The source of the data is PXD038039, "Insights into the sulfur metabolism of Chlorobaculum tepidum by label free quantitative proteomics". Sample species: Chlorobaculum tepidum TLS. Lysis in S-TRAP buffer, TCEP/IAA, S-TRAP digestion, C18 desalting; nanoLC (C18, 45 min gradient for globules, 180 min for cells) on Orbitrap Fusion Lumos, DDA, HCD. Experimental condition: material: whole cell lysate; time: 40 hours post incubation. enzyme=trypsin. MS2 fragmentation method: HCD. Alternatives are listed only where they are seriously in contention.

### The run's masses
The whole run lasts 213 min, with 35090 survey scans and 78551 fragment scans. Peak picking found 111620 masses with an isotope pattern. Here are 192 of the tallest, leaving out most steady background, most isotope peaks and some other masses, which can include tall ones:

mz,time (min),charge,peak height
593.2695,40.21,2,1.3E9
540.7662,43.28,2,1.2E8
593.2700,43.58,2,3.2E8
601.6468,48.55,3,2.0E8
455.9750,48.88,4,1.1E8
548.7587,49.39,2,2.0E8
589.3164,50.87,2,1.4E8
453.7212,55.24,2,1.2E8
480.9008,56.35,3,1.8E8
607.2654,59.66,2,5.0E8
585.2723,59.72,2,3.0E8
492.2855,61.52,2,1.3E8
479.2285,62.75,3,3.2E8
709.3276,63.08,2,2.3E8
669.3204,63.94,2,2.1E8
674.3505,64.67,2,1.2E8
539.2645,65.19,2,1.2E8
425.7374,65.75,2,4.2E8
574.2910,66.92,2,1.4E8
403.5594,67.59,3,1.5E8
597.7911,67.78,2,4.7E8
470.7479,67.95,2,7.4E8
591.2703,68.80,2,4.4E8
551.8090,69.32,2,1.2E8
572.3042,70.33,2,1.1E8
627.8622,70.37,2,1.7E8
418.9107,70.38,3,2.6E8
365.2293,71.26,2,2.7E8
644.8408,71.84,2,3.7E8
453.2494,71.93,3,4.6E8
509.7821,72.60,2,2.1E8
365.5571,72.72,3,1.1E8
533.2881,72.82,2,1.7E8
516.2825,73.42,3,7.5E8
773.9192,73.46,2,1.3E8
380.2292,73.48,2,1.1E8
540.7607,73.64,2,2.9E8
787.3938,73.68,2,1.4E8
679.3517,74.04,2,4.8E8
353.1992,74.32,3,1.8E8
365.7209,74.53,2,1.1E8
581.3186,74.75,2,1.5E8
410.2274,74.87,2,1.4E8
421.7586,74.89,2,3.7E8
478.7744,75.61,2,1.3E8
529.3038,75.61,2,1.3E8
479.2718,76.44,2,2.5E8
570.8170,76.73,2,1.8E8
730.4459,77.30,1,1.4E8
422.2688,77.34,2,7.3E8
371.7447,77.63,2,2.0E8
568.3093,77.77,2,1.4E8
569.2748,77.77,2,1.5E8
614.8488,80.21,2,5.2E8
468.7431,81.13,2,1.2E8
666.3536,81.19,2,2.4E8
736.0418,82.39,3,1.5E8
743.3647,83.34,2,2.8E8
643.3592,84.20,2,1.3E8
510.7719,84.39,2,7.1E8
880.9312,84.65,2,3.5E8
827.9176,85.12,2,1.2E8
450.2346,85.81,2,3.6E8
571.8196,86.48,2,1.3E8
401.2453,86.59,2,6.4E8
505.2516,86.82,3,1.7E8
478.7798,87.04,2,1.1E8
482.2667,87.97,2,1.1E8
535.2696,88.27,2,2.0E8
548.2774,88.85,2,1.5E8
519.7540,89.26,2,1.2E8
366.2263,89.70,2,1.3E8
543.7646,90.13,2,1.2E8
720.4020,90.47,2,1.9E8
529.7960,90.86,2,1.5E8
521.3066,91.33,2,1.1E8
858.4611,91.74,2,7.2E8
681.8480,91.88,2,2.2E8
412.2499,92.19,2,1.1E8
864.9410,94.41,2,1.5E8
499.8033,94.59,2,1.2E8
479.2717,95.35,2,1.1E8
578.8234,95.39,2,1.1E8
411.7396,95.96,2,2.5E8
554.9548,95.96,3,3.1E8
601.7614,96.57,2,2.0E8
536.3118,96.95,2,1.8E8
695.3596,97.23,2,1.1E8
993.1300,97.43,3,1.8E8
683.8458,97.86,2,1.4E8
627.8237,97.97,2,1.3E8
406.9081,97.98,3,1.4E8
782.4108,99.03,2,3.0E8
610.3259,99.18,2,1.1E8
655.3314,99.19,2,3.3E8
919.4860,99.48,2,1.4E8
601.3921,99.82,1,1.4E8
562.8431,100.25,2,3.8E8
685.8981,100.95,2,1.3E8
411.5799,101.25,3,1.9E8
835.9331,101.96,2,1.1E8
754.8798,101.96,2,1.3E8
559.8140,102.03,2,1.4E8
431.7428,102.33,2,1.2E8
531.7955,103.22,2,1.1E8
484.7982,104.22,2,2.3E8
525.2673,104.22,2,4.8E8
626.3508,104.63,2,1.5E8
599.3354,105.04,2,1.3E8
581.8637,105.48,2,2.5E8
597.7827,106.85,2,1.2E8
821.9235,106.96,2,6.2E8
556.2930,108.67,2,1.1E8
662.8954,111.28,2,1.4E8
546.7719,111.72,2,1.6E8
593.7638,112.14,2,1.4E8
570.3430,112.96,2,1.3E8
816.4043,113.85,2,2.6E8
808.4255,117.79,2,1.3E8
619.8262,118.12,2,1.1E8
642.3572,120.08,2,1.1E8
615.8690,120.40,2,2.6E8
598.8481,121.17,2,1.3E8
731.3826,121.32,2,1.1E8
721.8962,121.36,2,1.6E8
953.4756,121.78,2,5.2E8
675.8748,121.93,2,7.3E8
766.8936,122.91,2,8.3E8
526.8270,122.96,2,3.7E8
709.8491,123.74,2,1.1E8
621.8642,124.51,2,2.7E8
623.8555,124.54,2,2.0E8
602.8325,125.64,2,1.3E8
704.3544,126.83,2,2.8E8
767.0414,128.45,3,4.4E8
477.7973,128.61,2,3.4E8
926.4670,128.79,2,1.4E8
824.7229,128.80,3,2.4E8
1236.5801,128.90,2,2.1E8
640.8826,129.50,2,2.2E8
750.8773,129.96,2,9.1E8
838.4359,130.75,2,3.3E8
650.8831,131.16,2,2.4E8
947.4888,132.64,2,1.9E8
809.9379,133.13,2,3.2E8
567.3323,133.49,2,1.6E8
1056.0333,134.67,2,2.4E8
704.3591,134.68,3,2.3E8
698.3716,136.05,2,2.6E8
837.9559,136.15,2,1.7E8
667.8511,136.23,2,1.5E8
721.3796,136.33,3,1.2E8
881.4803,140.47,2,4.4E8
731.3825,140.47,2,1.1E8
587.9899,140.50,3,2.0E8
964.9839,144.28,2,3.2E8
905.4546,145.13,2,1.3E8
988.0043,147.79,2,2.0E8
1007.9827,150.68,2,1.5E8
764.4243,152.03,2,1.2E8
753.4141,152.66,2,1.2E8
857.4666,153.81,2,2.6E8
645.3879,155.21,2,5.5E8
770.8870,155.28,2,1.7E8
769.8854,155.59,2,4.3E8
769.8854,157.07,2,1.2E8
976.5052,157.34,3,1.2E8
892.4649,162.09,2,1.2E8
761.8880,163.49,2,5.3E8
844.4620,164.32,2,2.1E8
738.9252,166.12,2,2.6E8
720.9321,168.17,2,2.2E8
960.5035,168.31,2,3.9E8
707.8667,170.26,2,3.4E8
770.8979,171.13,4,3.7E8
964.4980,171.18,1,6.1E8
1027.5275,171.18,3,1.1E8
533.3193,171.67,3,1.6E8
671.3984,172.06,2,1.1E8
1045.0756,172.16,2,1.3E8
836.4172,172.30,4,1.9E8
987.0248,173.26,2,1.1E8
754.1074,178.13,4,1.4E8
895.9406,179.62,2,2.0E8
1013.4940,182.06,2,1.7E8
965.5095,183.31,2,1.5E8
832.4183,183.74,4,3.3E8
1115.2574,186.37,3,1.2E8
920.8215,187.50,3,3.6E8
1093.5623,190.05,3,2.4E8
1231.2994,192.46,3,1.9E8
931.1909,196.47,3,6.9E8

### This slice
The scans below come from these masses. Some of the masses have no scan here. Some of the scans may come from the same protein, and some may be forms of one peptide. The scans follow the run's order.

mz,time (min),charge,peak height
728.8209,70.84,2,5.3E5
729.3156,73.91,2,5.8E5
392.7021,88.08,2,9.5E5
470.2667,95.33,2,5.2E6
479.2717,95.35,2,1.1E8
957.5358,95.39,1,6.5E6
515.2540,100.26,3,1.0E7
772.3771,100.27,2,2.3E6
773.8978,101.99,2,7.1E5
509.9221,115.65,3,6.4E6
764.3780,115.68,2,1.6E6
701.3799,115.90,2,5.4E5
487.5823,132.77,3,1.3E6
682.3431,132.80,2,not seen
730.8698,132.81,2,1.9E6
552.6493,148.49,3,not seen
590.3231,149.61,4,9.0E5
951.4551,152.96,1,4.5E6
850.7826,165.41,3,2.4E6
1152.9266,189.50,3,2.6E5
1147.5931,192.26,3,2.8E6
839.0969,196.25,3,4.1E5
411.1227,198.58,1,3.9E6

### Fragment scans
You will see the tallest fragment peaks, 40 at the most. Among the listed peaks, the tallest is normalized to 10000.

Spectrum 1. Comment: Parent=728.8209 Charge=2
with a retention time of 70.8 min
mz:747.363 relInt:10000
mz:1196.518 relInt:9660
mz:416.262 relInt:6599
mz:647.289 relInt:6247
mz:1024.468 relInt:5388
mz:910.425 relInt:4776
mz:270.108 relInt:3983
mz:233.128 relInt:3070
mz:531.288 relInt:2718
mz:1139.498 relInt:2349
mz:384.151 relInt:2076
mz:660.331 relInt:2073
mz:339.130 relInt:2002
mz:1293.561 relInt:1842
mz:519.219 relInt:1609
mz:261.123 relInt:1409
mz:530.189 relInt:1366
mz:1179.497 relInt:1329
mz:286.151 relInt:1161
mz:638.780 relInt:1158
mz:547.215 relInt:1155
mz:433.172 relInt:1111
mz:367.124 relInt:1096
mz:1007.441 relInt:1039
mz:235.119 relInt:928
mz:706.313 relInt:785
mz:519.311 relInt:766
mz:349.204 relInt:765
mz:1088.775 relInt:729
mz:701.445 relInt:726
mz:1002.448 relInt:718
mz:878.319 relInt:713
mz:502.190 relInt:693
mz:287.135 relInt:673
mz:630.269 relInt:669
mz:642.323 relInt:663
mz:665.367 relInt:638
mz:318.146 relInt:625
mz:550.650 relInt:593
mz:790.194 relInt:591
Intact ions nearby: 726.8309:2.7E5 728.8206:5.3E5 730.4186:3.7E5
Call: YPGDNYSEDLQR
Estimated probability: 0.99
Lower-ranked matches: none in contention
Assignments: y3 at 416.262 | y4 at 531.288 | y5 at 660.331 | y6 at 747.363 | y7 at 910.425 | y8 at 1024.468 | y9 at 1139.498 | y10 at 1196.518 | y11 at 1293.561 | y11²⁺ at 647.289 | b2 at 261.123 | b3 at 318.146 | b4 at 433.172 | b5 at 547.215 | y2-NH3 at 286.151 | y5-H2O at 642.323 | y8-NH3 at 1007.441 | y10-NH3 at 1179.497 | y11-NH3²⁺ at 638.780 | b5-NH3 at 530.189 | a2 at 233.128 | a5 at 519.219 | int. PGD at 270.108 | int. PGDN at 384.151

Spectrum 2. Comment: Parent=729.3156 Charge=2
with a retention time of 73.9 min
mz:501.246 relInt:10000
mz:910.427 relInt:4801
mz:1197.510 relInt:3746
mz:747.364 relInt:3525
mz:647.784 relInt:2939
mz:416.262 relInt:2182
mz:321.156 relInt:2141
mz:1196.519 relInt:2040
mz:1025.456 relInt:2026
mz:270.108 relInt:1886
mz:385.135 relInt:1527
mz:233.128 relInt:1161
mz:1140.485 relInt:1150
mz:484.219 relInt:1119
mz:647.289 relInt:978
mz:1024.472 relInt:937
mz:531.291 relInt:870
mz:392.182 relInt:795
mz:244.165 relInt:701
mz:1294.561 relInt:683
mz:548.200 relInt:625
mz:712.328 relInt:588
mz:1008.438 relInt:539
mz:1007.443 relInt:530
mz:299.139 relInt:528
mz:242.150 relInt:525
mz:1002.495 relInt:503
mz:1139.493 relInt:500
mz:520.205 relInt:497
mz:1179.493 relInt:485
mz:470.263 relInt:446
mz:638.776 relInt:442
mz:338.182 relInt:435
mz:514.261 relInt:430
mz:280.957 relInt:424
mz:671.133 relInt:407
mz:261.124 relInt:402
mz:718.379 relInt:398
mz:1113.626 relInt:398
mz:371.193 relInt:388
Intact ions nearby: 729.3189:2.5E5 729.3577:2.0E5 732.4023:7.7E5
Compared with scan 1, this peptide measures about 0.99 Da heavier. Shared peaks include scan 1's b2, y3, y4, y6 and y7. Moved by the same mass: scan 1's b5 to 548.200, y8 to 1025.456, y9 to 1140.485, y10 to 1197.510, y11 to 1294.561.
Call: YPGDN[+0.9840]YSEDLQR
Estimated probability: 0.98
Lower-ranked matches: none in contention
Assignments: y3 at 416.262 | y4 at 531.291 | y6 at 747.364 | y7 at 910.427 | y8 at 1025.456 | y9 at 1140.485 | y10 at 1197.510 | y11 at 1294.561 | y11²⁺ at 647.784 | b2 at 261.124 | b5 at 548.200 | y4-NH3 at 514.261 | y8-H2O at 1007.443 | y8-NH3 at 1008.438 | y10-H2O at 1179.493 | y11-H2O²⁺ at 638.776 | a2 at 233.128 | a5 at 520.205 | int. LQ at 242.150 | int. PGD at 270.108 | int. PGDN[+0.9840] at 385.135

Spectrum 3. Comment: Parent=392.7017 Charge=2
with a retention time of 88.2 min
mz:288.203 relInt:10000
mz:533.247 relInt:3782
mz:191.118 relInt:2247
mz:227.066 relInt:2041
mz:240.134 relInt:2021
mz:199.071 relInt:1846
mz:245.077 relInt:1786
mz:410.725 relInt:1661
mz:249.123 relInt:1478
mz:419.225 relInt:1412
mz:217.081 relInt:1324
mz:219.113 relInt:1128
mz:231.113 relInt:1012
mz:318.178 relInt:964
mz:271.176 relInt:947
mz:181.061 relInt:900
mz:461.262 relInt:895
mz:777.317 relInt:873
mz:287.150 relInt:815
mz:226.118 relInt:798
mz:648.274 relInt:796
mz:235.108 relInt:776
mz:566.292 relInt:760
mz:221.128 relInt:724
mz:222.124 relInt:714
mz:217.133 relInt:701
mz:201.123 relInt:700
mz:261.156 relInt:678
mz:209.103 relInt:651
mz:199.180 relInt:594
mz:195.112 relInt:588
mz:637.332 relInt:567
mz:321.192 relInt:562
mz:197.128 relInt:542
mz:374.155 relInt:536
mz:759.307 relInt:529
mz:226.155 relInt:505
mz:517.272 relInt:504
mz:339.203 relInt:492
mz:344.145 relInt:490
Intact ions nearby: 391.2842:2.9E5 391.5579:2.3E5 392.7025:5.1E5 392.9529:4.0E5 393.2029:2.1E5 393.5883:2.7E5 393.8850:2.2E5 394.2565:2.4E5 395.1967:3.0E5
Call: FAFTGNK
Estimated probability: 0.90
Lower-ranked matches: none in contention
Assignments: y2 at 261.156 | y3 at 318.178 | y4 at 419.225 | y5 at 566.292 | y6 at 637.332 | b2 at 219.113 | a2 at 191.118

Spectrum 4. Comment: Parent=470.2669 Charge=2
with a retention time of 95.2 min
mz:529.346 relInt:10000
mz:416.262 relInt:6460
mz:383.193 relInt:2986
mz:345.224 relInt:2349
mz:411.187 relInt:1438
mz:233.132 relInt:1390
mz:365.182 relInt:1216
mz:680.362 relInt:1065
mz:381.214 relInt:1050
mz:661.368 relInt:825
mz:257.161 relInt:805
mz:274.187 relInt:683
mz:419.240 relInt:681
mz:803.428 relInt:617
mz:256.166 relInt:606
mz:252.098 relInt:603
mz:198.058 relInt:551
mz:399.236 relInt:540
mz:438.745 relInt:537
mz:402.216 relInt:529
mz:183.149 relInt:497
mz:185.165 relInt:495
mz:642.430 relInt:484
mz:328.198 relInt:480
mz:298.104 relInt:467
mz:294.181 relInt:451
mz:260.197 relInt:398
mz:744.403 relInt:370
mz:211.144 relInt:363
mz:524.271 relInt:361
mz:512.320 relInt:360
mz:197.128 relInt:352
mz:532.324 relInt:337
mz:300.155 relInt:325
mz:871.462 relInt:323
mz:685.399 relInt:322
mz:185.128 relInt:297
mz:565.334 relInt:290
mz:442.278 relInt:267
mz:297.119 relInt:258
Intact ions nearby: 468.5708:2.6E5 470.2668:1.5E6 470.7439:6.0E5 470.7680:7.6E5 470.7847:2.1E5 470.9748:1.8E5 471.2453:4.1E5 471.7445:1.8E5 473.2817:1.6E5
Call: [-18.0106]-EDAILAAVR
Estimated probability: 0.75
Lower-ranked matches: none in contention
Assignments: y2 at 274.187 | y3 at 345.224 | y4 at 416.262 | y5 at 529.346 | y6 at 642.430 | b3 at 298.104 | b4 at 411.187 | b5 at 524.271 | y2-NH3 at 257.161 | y3-NH3 at 328.198 | y4-NH3 at 399.236 | y5-NH3 at 512.320 | a4 at 383.193 | int. AI at 185.128 | int. LAA at 256.166 | int. DAI at 300.155

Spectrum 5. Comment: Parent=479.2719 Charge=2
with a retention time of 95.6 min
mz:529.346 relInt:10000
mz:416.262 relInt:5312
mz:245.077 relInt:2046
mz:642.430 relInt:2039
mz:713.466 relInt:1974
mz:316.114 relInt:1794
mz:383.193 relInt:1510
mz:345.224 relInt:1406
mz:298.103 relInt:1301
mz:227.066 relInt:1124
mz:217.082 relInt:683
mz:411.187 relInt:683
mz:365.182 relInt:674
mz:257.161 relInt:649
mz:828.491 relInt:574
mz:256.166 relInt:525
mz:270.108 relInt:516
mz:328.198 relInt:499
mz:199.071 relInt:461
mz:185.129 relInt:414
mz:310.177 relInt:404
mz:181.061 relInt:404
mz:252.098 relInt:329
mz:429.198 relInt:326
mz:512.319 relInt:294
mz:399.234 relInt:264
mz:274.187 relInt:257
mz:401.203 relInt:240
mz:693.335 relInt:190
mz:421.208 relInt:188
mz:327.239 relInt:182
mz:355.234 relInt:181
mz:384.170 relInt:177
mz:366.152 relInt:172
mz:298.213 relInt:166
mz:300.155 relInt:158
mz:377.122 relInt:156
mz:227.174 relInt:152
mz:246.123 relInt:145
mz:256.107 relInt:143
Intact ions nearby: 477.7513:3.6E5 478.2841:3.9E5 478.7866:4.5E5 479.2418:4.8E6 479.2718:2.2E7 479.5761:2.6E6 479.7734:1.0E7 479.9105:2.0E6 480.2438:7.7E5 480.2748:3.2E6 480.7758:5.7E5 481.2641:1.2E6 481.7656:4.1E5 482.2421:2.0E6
Call: EDAILAAVR
Estimated probability: 0.99
Lower-ranked matches: none in contention
Assignments: y2 at 274.187 | y3 at 345.224 | y4 at 416.262 | y5 at 529.346 | y6 at 642.430 | y7 at 713.466 | y8 at 828.491 | b2 at 245.077 | b3 at 316.114 | b4 at 429.198 | y2-NH3 at 257.161 | y3-NH3 at 328.198 | y4-NH3 at 399.234 | y5-NH3 at 512.319 | b2-H2O at 227.066 | b3-H2O at 298.103 | b4-H2O at 411.187 | a2 at 217.082 | a4 at 401.203 | int. AI at 185.129 | int. IL at 227.174 | int. LAA at 256.166 | int. AIL at 298.213 | int. DAI at 300.155 | int. LAAV at 355.234

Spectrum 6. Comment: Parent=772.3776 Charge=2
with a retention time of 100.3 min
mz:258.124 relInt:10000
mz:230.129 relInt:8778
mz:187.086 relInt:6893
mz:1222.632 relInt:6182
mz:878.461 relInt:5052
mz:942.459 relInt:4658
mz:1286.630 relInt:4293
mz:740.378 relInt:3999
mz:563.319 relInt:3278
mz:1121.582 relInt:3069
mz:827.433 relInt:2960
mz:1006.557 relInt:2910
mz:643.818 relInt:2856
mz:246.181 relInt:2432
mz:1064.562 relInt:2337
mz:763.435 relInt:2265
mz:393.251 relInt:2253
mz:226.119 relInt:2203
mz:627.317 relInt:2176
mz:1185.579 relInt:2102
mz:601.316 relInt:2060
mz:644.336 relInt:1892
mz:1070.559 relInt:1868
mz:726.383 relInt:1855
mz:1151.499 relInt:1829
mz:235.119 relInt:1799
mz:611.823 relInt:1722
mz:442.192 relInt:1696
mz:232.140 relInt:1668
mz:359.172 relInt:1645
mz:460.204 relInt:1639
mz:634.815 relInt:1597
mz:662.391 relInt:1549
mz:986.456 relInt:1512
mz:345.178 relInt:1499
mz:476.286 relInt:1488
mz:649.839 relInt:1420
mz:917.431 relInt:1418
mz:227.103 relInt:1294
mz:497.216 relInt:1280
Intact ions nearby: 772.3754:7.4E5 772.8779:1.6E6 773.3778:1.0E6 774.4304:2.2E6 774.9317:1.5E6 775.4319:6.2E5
Call: AWTDKDTVSM[+15.9949]FVK
Estimated probability: 0.99
Lower-ranked matches: none in contention
Assignments: y2 at 246.181 | y3 at 393.251 | y5 at 627.317 | y6 at 726.383 | y7 at 827.433 | y8 at 942.459 | y9 at 1070.559 | y10 at 1185.579 | y11 at 1286.630 | y11²⁺ at 643.818 | b2 at 258.124 | b3 at 359.172 | b8 at 917.431 | b10 at 1151.499 | y4-CH4SO at 476.286 | y5-CH4SO at 563.319 | y6-CH4SO at 662.391 | y7-CH4SO at 763.435 | y8-CH4SO at 878.461 | y9-CH4SO at 1006.557 | y10-CH4SO at 1121.582 | y11-CH4SO at 1222.632 | y11-CH4SO²⁺ at 611.823 | y11-H2O²⁺ at 634.815 | b9-H2O at 986.456 | a2 at 230.129 | precursor-CH4SO²⁺ at 740.378 | int. TDK at 345.178 | int. TDKD at 460.204

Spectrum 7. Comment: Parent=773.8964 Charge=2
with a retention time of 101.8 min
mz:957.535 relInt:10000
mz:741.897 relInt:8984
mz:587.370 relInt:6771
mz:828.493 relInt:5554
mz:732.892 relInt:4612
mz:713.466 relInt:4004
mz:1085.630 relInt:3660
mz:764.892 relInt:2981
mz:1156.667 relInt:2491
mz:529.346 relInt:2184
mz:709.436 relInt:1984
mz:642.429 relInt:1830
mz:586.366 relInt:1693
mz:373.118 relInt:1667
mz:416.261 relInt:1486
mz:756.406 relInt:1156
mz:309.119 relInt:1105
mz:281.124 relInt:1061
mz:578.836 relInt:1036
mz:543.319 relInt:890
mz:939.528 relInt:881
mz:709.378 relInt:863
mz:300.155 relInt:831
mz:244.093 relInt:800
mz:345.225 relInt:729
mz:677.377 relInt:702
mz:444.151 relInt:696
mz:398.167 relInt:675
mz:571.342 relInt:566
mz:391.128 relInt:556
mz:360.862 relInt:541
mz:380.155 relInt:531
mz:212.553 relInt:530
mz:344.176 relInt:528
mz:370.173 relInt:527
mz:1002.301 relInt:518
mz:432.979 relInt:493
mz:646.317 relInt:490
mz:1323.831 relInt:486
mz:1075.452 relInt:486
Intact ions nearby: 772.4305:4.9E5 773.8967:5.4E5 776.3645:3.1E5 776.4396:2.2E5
Relative to scan 5, the neutral mass is about 589.25 Da heavier. Recurring here: scan 5's y3, y4, y5, y6, y7 and y8.
Call: EGGM[+15.9949]AKEDAILAAVR
Estimated probability: 0.99
Lower-ranked matches: none in contention
Assignments: y3 at 345.225 | y4 at 416.261 | y5 at 529.346 | y6 at 642.429 | y7 at 713.466 | y8 at 828.493 | y9 at 957.535 | y10 at 1085.630 | y10²⁺ at 543.319 | y11 at 1156.667 | y11²⁺ at 578.836 | y14²⁺ at 709.378 | b3 at 244.093 | b4 at 391.128 | y9-H2O at 939.528 | y14-CH4SO²⁺ at 677.377 | b4-H2O at 373.118 | b5-CH4SO at 398.167 | b5-H2O at 444.151 | precursor-CH4SO²⁺ at 741.897 | precursor-H2O²⁺ at 764.892 | int. DAI at 300.155

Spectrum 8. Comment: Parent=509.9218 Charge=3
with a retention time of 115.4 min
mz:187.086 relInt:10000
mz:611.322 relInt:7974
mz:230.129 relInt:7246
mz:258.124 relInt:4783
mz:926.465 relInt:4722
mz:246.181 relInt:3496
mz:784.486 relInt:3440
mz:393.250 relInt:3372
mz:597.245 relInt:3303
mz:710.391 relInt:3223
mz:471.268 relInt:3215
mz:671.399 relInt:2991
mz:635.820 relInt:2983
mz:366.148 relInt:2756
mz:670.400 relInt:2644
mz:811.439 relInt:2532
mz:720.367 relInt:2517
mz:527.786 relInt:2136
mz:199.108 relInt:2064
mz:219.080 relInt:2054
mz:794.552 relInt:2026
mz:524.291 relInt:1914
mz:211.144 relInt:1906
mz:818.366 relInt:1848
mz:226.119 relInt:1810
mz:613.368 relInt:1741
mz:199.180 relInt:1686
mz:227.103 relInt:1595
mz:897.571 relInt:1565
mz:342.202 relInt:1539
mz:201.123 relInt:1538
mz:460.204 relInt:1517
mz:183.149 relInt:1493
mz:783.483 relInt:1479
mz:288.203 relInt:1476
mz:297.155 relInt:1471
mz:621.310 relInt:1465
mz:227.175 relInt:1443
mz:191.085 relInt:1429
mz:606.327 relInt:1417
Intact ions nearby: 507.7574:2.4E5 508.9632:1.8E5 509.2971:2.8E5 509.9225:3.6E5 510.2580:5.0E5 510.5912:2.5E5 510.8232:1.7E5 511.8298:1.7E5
Against scan 6, this peptide measures about 16.00 Da lighter. Shared peaks include scan 6's b2, y2 and y3. Moved by the same mass, divided by the ion's charge: that scan's y5 to 611.322, y6 to 710.391, y7 to 811.439, y8 to 926.465, y11²⁺ to 635.820.
Call: AWTDKDTVSMFVK
Estimated probability: 0.99
Lower-ranked matches: none in contention
Assignments: y2 at 246.181 | y3 at 393.250 | y4 at 524.291 | y5 at 611.322 | y6 at 710.391 | y7 at 811.439 | y8 at 926.465 | y9²⁺ at 527.786 | y11²⁺ at 635.820 | b2 at 258.124 | b7 at 818.366 | a2 at 230.129 | int. SM-CO at 191.085 | int. TV at 201.123 | int. SM at 219.080 | int. SMF at 366.148 | int. TDKD at 460.204

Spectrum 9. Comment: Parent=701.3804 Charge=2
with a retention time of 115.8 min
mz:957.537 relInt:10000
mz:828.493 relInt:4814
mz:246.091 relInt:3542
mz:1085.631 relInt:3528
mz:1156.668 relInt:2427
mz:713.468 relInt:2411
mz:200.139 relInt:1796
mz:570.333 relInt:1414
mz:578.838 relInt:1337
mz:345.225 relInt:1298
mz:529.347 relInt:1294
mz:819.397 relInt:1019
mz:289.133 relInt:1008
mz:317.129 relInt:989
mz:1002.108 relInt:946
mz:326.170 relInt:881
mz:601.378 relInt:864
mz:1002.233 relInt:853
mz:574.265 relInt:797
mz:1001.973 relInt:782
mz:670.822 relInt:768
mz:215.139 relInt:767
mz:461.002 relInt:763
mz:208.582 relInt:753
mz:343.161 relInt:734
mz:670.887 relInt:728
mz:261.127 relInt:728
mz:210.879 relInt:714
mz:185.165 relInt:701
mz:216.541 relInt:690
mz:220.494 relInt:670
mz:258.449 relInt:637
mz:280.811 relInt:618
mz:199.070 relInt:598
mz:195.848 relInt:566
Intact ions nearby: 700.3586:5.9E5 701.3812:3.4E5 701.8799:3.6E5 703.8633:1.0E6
Compared with scan 5, the neutral mass is about 444.22 Da heavier. The peaks in common include that scan's y3, y5, y7 and y8.
Call: GGMAKEDAILAAVR
Estimated probability: 0.99
Lower-ranked matches: none in contention
Assignments: y3 at 345.225 | y5 at 529.347 | y7 at 713.468 | y8 at 828.493 | y9 at 957.537 | y10 at 1085.631 | y11 at 1156.668 | y11²⁺ at 578.838 | b3 at 246.091 | b4 at 317.129 | b6 at 574.265 | a4 at 289.133 | int. AK at 200.139

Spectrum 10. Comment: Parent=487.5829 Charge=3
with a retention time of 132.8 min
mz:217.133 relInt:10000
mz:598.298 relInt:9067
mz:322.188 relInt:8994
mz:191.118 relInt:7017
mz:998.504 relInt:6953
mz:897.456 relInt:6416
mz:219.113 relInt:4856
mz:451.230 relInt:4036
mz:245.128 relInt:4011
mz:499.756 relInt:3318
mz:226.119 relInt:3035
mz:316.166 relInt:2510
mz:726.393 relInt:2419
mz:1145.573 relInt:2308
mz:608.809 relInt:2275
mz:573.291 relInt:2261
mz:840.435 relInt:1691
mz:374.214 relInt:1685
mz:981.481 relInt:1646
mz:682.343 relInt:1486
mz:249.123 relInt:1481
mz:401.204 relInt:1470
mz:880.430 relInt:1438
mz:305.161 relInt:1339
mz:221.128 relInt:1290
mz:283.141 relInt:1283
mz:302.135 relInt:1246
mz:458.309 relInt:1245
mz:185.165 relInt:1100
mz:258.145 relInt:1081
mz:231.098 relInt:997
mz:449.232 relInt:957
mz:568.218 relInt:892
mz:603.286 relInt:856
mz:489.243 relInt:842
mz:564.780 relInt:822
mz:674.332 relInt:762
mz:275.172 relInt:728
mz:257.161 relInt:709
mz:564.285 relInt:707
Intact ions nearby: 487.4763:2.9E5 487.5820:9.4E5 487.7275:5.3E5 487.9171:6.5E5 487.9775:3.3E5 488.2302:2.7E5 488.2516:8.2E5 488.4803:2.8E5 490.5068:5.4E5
Call: PFAFTGNKFEFR
Estimated probability: 0.99
Lower-ranked matches: none in contention
Assignments: y2 at 322.188 | y3 at 451.230 | y3²⁺ at 226.119 | y4 at 598.298 | y5 at 726.393 | y6 at 840.435 | y7 at 897.456 | y7²⁺ at 449.232 | y8 at 998.504 | y8²⁺ at 499.756 | y9 at 1145.573 | y9²⁺ at 573.291 | y10²⁺ at 608.809 | y11²⁺ at 682.343 | b2 at 245.128 | b3 at 316.166 | b5 at 564.285 | y2-NH3 at 305.161 | y7-NH3 at 880.430 | y8-NH3 at 981.481 | y9-NH3²⁺ at 564.780 | b6-H2O at 603.286 | a2 at 217.133 | int. FA-CO at 191.118 | int. FA at 219.113 | int. FT-CO at 221.128 | int. FT at 249.123

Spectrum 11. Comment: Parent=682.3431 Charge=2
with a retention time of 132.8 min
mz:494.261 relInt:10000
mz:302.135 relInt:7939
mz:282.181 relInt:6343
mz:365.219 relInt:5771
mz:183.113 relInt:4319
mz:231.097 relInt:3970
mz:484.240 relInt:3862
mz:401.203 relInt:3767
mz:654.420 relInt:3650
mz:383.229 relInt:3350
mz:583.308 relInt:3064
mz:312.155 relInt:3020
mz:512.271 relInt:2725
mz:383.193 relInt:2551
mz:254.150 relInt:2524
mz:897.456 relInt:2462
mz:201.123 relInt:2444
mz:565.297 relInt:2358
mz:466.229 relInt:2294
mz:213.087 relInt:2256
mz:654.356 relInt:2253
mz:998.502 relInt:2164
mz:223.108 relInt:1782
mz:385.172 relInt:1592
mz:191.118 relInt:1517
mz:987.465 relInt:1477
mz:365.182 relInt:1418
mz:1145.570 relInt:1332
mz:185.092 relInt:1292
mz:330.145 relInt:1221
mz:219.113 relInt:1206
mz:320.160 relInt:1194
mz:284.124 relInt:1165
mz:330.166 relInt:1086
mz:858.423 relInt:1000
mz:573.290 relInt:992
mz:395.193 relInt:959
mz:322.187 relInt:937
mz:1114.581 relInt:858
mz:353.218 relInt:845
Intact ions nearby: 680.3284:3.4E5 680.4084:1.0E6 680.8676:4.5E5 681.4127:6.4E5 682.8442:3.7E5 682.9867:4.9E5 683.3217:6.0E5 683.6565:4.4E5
Relative to scan 10, the neutral mass is about 97.06 Da lighter. Recurring here: that scan's y2, y7, y8, y9 and y9²⁺. Moved by the same mass: scan 10's b3 to 219.113 (b2 here).
Call: FAFTGNKFEFR
Estimated probability: 0.80
Lower-ranked matches: none in contention
Assignments: y2 at 322.187 | y7 at 897.456 | y8 at 998.502 | y9 at 1145.570 | y9²⁺ at 573.290 | b2 at 219.113 | a2 at 191.118

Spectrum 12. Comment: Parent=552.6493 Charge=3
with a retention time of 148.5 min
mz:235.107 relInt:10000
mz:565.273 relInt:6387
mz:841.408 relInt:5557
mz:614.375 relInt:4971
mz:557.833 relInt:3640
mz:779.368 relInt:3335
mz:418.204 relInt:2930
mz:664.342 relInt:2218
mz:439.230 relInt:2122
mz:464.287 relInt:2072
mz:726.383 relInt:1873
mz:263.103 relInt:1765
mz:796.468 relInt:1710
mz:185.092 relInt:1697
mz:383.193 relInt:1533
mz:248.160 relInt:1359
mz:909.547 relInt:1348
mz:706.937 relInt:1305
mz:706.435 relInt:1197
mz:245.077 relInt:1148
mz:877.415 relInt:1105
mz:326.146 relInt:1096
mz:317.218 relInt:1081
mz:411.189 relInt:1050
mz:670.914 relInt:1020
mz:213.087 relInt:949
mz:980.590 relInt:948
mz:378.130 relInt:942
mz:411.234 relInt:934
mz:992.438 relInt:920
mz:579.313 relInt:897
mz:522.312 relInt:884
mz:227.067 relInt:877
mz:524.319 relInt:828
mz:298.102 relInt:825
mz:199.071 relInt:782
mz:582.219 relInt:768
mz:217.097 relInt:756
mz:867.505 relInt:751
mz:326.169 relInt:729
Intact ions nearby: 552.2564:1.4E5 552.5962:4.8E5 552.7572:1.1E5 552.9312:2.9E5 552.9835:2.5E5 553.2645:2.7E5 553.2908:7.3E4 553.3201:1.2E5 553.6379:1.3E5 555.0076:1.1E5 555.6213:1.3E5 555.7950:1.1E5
Call: EDAILAAVRDGIIATK
Estimated probability: 0.90
Lower-ranked matches: none in contention
Assignments: y2 at 248.160 | y10²⁺ at 522.312 | y11²⁺ at 557.833 | y12²⁺ at 614.375 | y13²⁺ at 670.914 | y14²⁺ at 706.435 | b2 at 245.077 | b2-H2O at 227.067 | b3-H2O at 298.102 | b4-H2O at 411.189 | y14²⁺+i at 706.937
Apparently also in the isolation window: DPLKM[+15.9949]FEDVFNER (3+), giving b2 at 213.087 | b3 at 326.169 | y3 at 418.204 | y4 at 565.273 | y5 at 664.342 | y6 at 779.368 | b7 at 877.415 | b8 at 992.438

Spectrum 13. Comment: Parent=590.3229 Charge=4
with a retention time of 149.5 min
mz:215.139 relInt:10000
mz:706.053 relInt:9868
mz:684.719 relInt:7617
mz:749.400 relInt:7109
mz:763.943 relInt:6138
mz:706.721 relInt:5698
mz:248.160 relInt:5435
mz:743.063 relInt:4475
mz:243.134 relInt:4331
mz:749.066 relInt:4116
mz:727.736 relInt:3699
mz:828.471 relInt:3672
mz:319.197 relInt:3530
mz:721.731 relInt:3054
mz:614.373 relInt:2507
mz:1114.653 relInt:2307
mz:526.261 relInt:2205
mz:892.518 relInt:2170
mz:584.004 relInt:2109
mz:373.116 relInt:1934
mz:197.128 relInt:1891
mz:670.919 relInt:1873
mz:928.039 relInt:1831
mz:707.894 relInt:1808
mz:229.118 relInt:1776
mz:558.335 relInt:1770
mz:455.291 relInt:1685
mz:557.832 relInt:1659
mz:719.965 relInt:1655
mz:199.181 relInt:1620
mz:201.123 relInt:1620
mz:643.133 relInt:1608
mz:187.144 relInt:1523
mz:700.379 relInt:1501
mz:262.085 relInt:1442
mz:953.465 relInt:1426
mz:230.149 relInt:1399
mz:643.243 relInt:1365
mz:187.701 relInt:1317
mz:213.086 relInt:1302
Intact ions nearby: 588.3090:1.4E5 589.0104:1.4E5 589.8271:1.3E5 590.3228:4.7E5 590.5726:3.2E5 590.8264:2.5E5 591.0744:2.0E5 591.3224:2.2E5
Relative to scan 12, the neutral mass is about 702.34 Da heavier. Recurring here: that scan's y2, y11²⁺, y12²⁺ and y13²⁺.
Call: IEGGM[+15.9949]AKEDAILAAVRDGIIATK
Estimated probability: 0.99
Lower-ranked matches: none in contention
Assignments: y2 at 248.160 | y3 at 319.197 | y11 at 1114.653 | y11²⁺ at 557.832 | y12²⁺ at 614.373 | y13²⁺ at 670.919 | y15²⁺ at 763.943 | y16²⁺ at 828.471 | y17²⁺ at 892.518 | y18²⁺ at 928.039 | y21³⁺ at 706.053 | y22³⁺ at 749.066 | b2 at 243.134 | y2-H2O at 230.149 | y7-NH3 at 700.379 | a2 at 215.139 | int. GGM[+15.9949] at 262.085 | y11²⁺+i at 558.335 | y22³⁺+i at 749.400

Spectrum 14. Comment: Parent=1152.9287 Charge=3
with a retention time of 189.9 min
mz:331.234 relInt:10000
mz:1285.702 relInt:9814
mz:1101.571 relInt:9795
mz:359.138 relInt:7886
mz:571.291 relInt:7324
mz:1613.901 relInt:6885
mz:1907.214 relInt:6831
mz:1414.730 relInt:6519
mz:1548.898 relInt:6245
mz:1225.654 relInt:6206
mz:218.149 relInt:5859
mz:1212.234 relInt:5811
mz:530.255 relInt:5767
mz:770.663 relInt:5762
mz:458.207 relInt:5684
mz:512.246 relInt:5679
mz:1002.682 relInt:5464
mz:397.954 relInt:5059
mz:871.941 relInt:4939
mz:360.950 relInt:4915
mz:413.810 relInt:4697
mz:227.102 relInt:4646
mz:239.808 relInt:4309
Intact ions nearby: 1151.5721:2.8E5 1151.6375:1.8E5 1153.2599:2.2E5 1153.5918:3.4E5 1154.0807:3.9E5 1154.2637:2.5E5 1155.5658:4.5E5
Call: AVGSSQPISVPNM[+15.9949]VLNTIM[+15.9949]AEALDDLNAEILAK
Estimated probability: 0.60
Lower-ranked matches: none in contention
Assignments: y2 at 218.149 | y3 at 331.234 | y10 at 1101.571 | y12 at 1285.702 | y13 at 1414.730 | b6 at 530.255 | b6-H2O at 512.246 | int. PNM[+15.9949] at 359.138 | int. VPNM[+15.9949] at 458.207 | int. PNM[+15.9949]VL at 571.291

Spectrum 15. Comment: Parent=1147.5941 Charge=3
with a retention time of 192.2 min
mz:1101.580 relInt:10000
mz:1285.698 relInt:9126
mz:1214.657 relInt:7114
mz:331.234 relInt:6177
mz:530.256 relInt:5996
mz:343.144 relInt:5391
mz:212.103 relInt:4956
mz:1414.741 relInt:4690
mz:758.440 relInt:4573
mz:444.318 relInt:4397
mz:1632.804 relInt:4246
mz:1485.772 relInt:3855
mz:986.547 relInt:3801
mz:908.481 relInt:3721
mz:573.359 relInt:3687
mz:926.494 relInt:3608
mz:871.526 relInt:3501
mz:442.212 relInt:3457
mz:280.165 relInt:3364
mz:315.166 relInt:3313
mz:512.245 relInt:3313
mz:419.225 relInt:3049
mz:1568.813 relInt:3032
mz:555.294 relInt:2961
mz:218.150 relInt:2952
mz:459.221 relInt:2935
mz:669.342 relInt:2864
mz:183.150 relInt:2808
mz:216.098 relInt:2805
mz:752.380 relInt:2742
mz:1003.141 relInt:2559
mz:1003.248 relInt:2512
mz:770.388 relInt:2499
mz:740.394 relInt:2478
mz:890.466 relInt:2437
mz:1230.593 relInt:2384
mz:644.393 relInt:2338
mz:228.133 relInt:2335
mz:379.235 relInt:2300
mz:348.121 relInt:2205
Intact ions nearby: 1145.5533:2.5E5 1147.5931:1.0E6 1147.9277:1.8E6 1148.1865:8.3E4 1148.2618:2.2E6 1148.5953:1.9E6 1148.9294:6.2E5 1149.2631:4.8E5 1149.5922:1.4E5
Call: AVGSSQPISVPNMVLNTIM[+15.9949]AEALDDLNAEILAK
Estimated probability: 0.90
Lower-ranked matches: AVGSSQPISVPNM[+15.9949]VLNTIMAEALDDLNAEILAK, probability 0.05
Too few site-determining ions to place the modification firmly.
Assignments (best match): y2 at 218.150 | y3 at 331.234 | y4 at 444.318 | y5 at 573.359 | y6 at 644.393 | y7 at 758.440 | y8 at 871.526 | y9 at 986.547 | y10 at 1101.580 | y11 at 1214.657 | y12 at 1285.698 | y13 at 1414.741 | y14 at 1485.772 | y15 at 1632.804 | b3 at 228.133 | b4 at 315.166 | b6 at 530.256 | b8 at 740.394 | b10 at 926.494 | y15-CH4SO at 1568.813 | b6-H2O at 512.245 | b10-H2O at 908.481 | int. PN at 212.103 | int. SQ at 216.098 | int. PNM at 343.144 | int. M[+15.9949]AE at 348.121 | int. VPNM at 442.212 | int. PNMVL at 555.294 | int. PNMVLN at 669.342

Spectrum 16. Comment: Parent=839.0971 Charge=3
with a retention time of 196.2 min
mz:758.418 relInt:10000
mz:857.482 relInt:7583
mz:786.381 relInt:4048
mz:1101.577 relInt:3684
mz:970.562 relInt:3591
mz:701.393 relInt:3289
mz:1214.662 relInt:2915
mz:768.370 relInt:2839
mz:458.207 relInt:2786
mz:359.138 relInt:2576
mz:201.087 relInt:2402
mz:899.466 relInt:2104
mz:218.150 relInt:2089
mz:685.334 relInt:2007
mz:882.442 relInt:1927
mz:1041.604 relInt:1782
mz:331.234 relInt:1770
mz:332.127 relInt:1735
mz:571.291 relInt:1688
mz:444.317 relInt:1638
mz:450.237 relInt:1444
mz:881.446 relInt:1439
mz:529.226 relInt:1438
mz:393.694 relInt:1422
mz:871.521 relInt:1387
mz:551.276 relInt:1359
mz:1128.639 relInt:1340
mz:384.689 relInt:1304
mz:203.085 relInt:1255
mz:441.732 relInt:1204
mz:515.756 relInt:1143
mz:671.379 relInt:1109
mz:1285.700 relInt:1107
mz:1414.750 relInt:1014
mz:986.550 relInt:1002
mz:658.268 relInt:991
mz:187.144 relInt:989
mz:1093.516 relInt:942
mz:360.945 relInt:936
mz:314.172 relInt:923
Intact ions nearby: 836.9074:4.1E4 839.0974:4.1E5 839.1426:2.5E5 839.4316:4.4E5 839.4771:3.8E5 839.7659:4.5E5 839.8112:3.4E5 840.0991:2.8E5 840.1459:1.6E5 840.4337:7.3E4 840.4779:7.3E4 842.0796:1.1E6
Against scan 15, this peptide measures about 925.49 Da lighter. Shared peaks include that scan's y3, y4, y8, y9, y10, y11, y12 and y13.
Call: PNM[+15.9949]VLNTIMAEALDDLNAEILAK
Estimated probability: 0.98
Lower-ranked matches: none in contention
Assignments: y2 at 218.150 | y3 at 331.234 | y4 at 444.317 | y8 at 871.521 | y9 at 986.550 | y10 at 1101.577 | y11 at 1214.662 | y12 at 1285.700 | y13 at 1414.750 | b3 at 359.138 | b4 at 458.207 | b5 at 571.291 | b6 at 685.334 | b7 at 786.381 | b8 at 899.466 | b7-H2O at 768.370 | b8-NH3 at 882.442 | int. AE at 201.087 | int. MA at 203.085 | int. EAL at 314.172 | int. MAE at 332.127

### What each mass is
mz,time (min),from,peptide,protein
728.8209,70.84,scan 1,YPGDNYSEDLQR,glnA
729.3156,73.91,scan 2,YPGDN[+0.9840]YSEDLQR,glnA
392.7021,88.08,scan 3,FAFTGNK,glnA
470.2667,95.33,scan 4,[-18.0106]-EDAILAAVR (uncertain),"glnA, if the peptide is right"
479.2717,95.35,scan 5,EDAILAAVR,glnA
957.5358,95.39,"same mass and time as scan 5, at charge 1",EDAILAAVR,glnA
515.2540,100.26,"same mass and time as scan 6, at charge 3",AWTDKDTVSM[+15.9949]FVK,glnA
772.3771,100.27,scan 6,AWTDKDTVSM[+15.9949]FVK,glnA
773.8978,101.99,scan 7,EGGM[+15.9949]AKEDAILAAVR,glnA
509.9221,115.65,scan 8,AWTDKDTVSMFVK,glnA
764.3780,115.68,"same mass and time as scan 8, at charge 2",AWTDKDTVSMFVK,glnA
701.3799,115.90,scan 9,GGMAKEDAILAAVR,glnA
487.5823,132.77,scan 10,PFAFTGNKFEFR,glnA
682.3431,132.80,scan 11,FAFTGNKFEFR (uncertain),"glnA, if the peptide is right"
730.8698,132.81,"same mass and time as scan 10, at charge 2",PFAFTGNKFEFR,glnA
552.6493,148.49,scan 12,EDAILAAVRDGIIATK,glnA
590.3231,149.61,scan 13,IEGGM[+15.9949]AKEDAILAAVRDGIIATK,glnA
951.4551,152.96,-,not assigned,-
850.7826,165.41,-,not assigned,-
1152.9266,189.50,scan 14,AVGSSQPISVPNM[+15.9949]VLNTIM[+15.9949]AEALDDLNAEILAK (uncertain),"glnA, if the peptide is right"
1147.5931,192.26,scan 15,AVGSSQPISVPNMVLNTIM[+15.9949]AEALDDLNAEILAK (site uncertain),glnA
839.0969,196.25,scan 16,PNM[+15.9949]VLNTIMAEALDDLNAEILAK,glnA
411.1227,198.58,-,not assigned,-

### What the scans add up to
- Scans 1, 2, 3, 5, 6, 7, 8, 9, 10, 12, 13, 15 and 16: 11 peptides of Glutamine synthetase (glnA, Q8KCK4). These scans cover residues 447-514, 518-529 and 548-560 of its 714 residues. Scans 4, 11 and 14 may belong here too.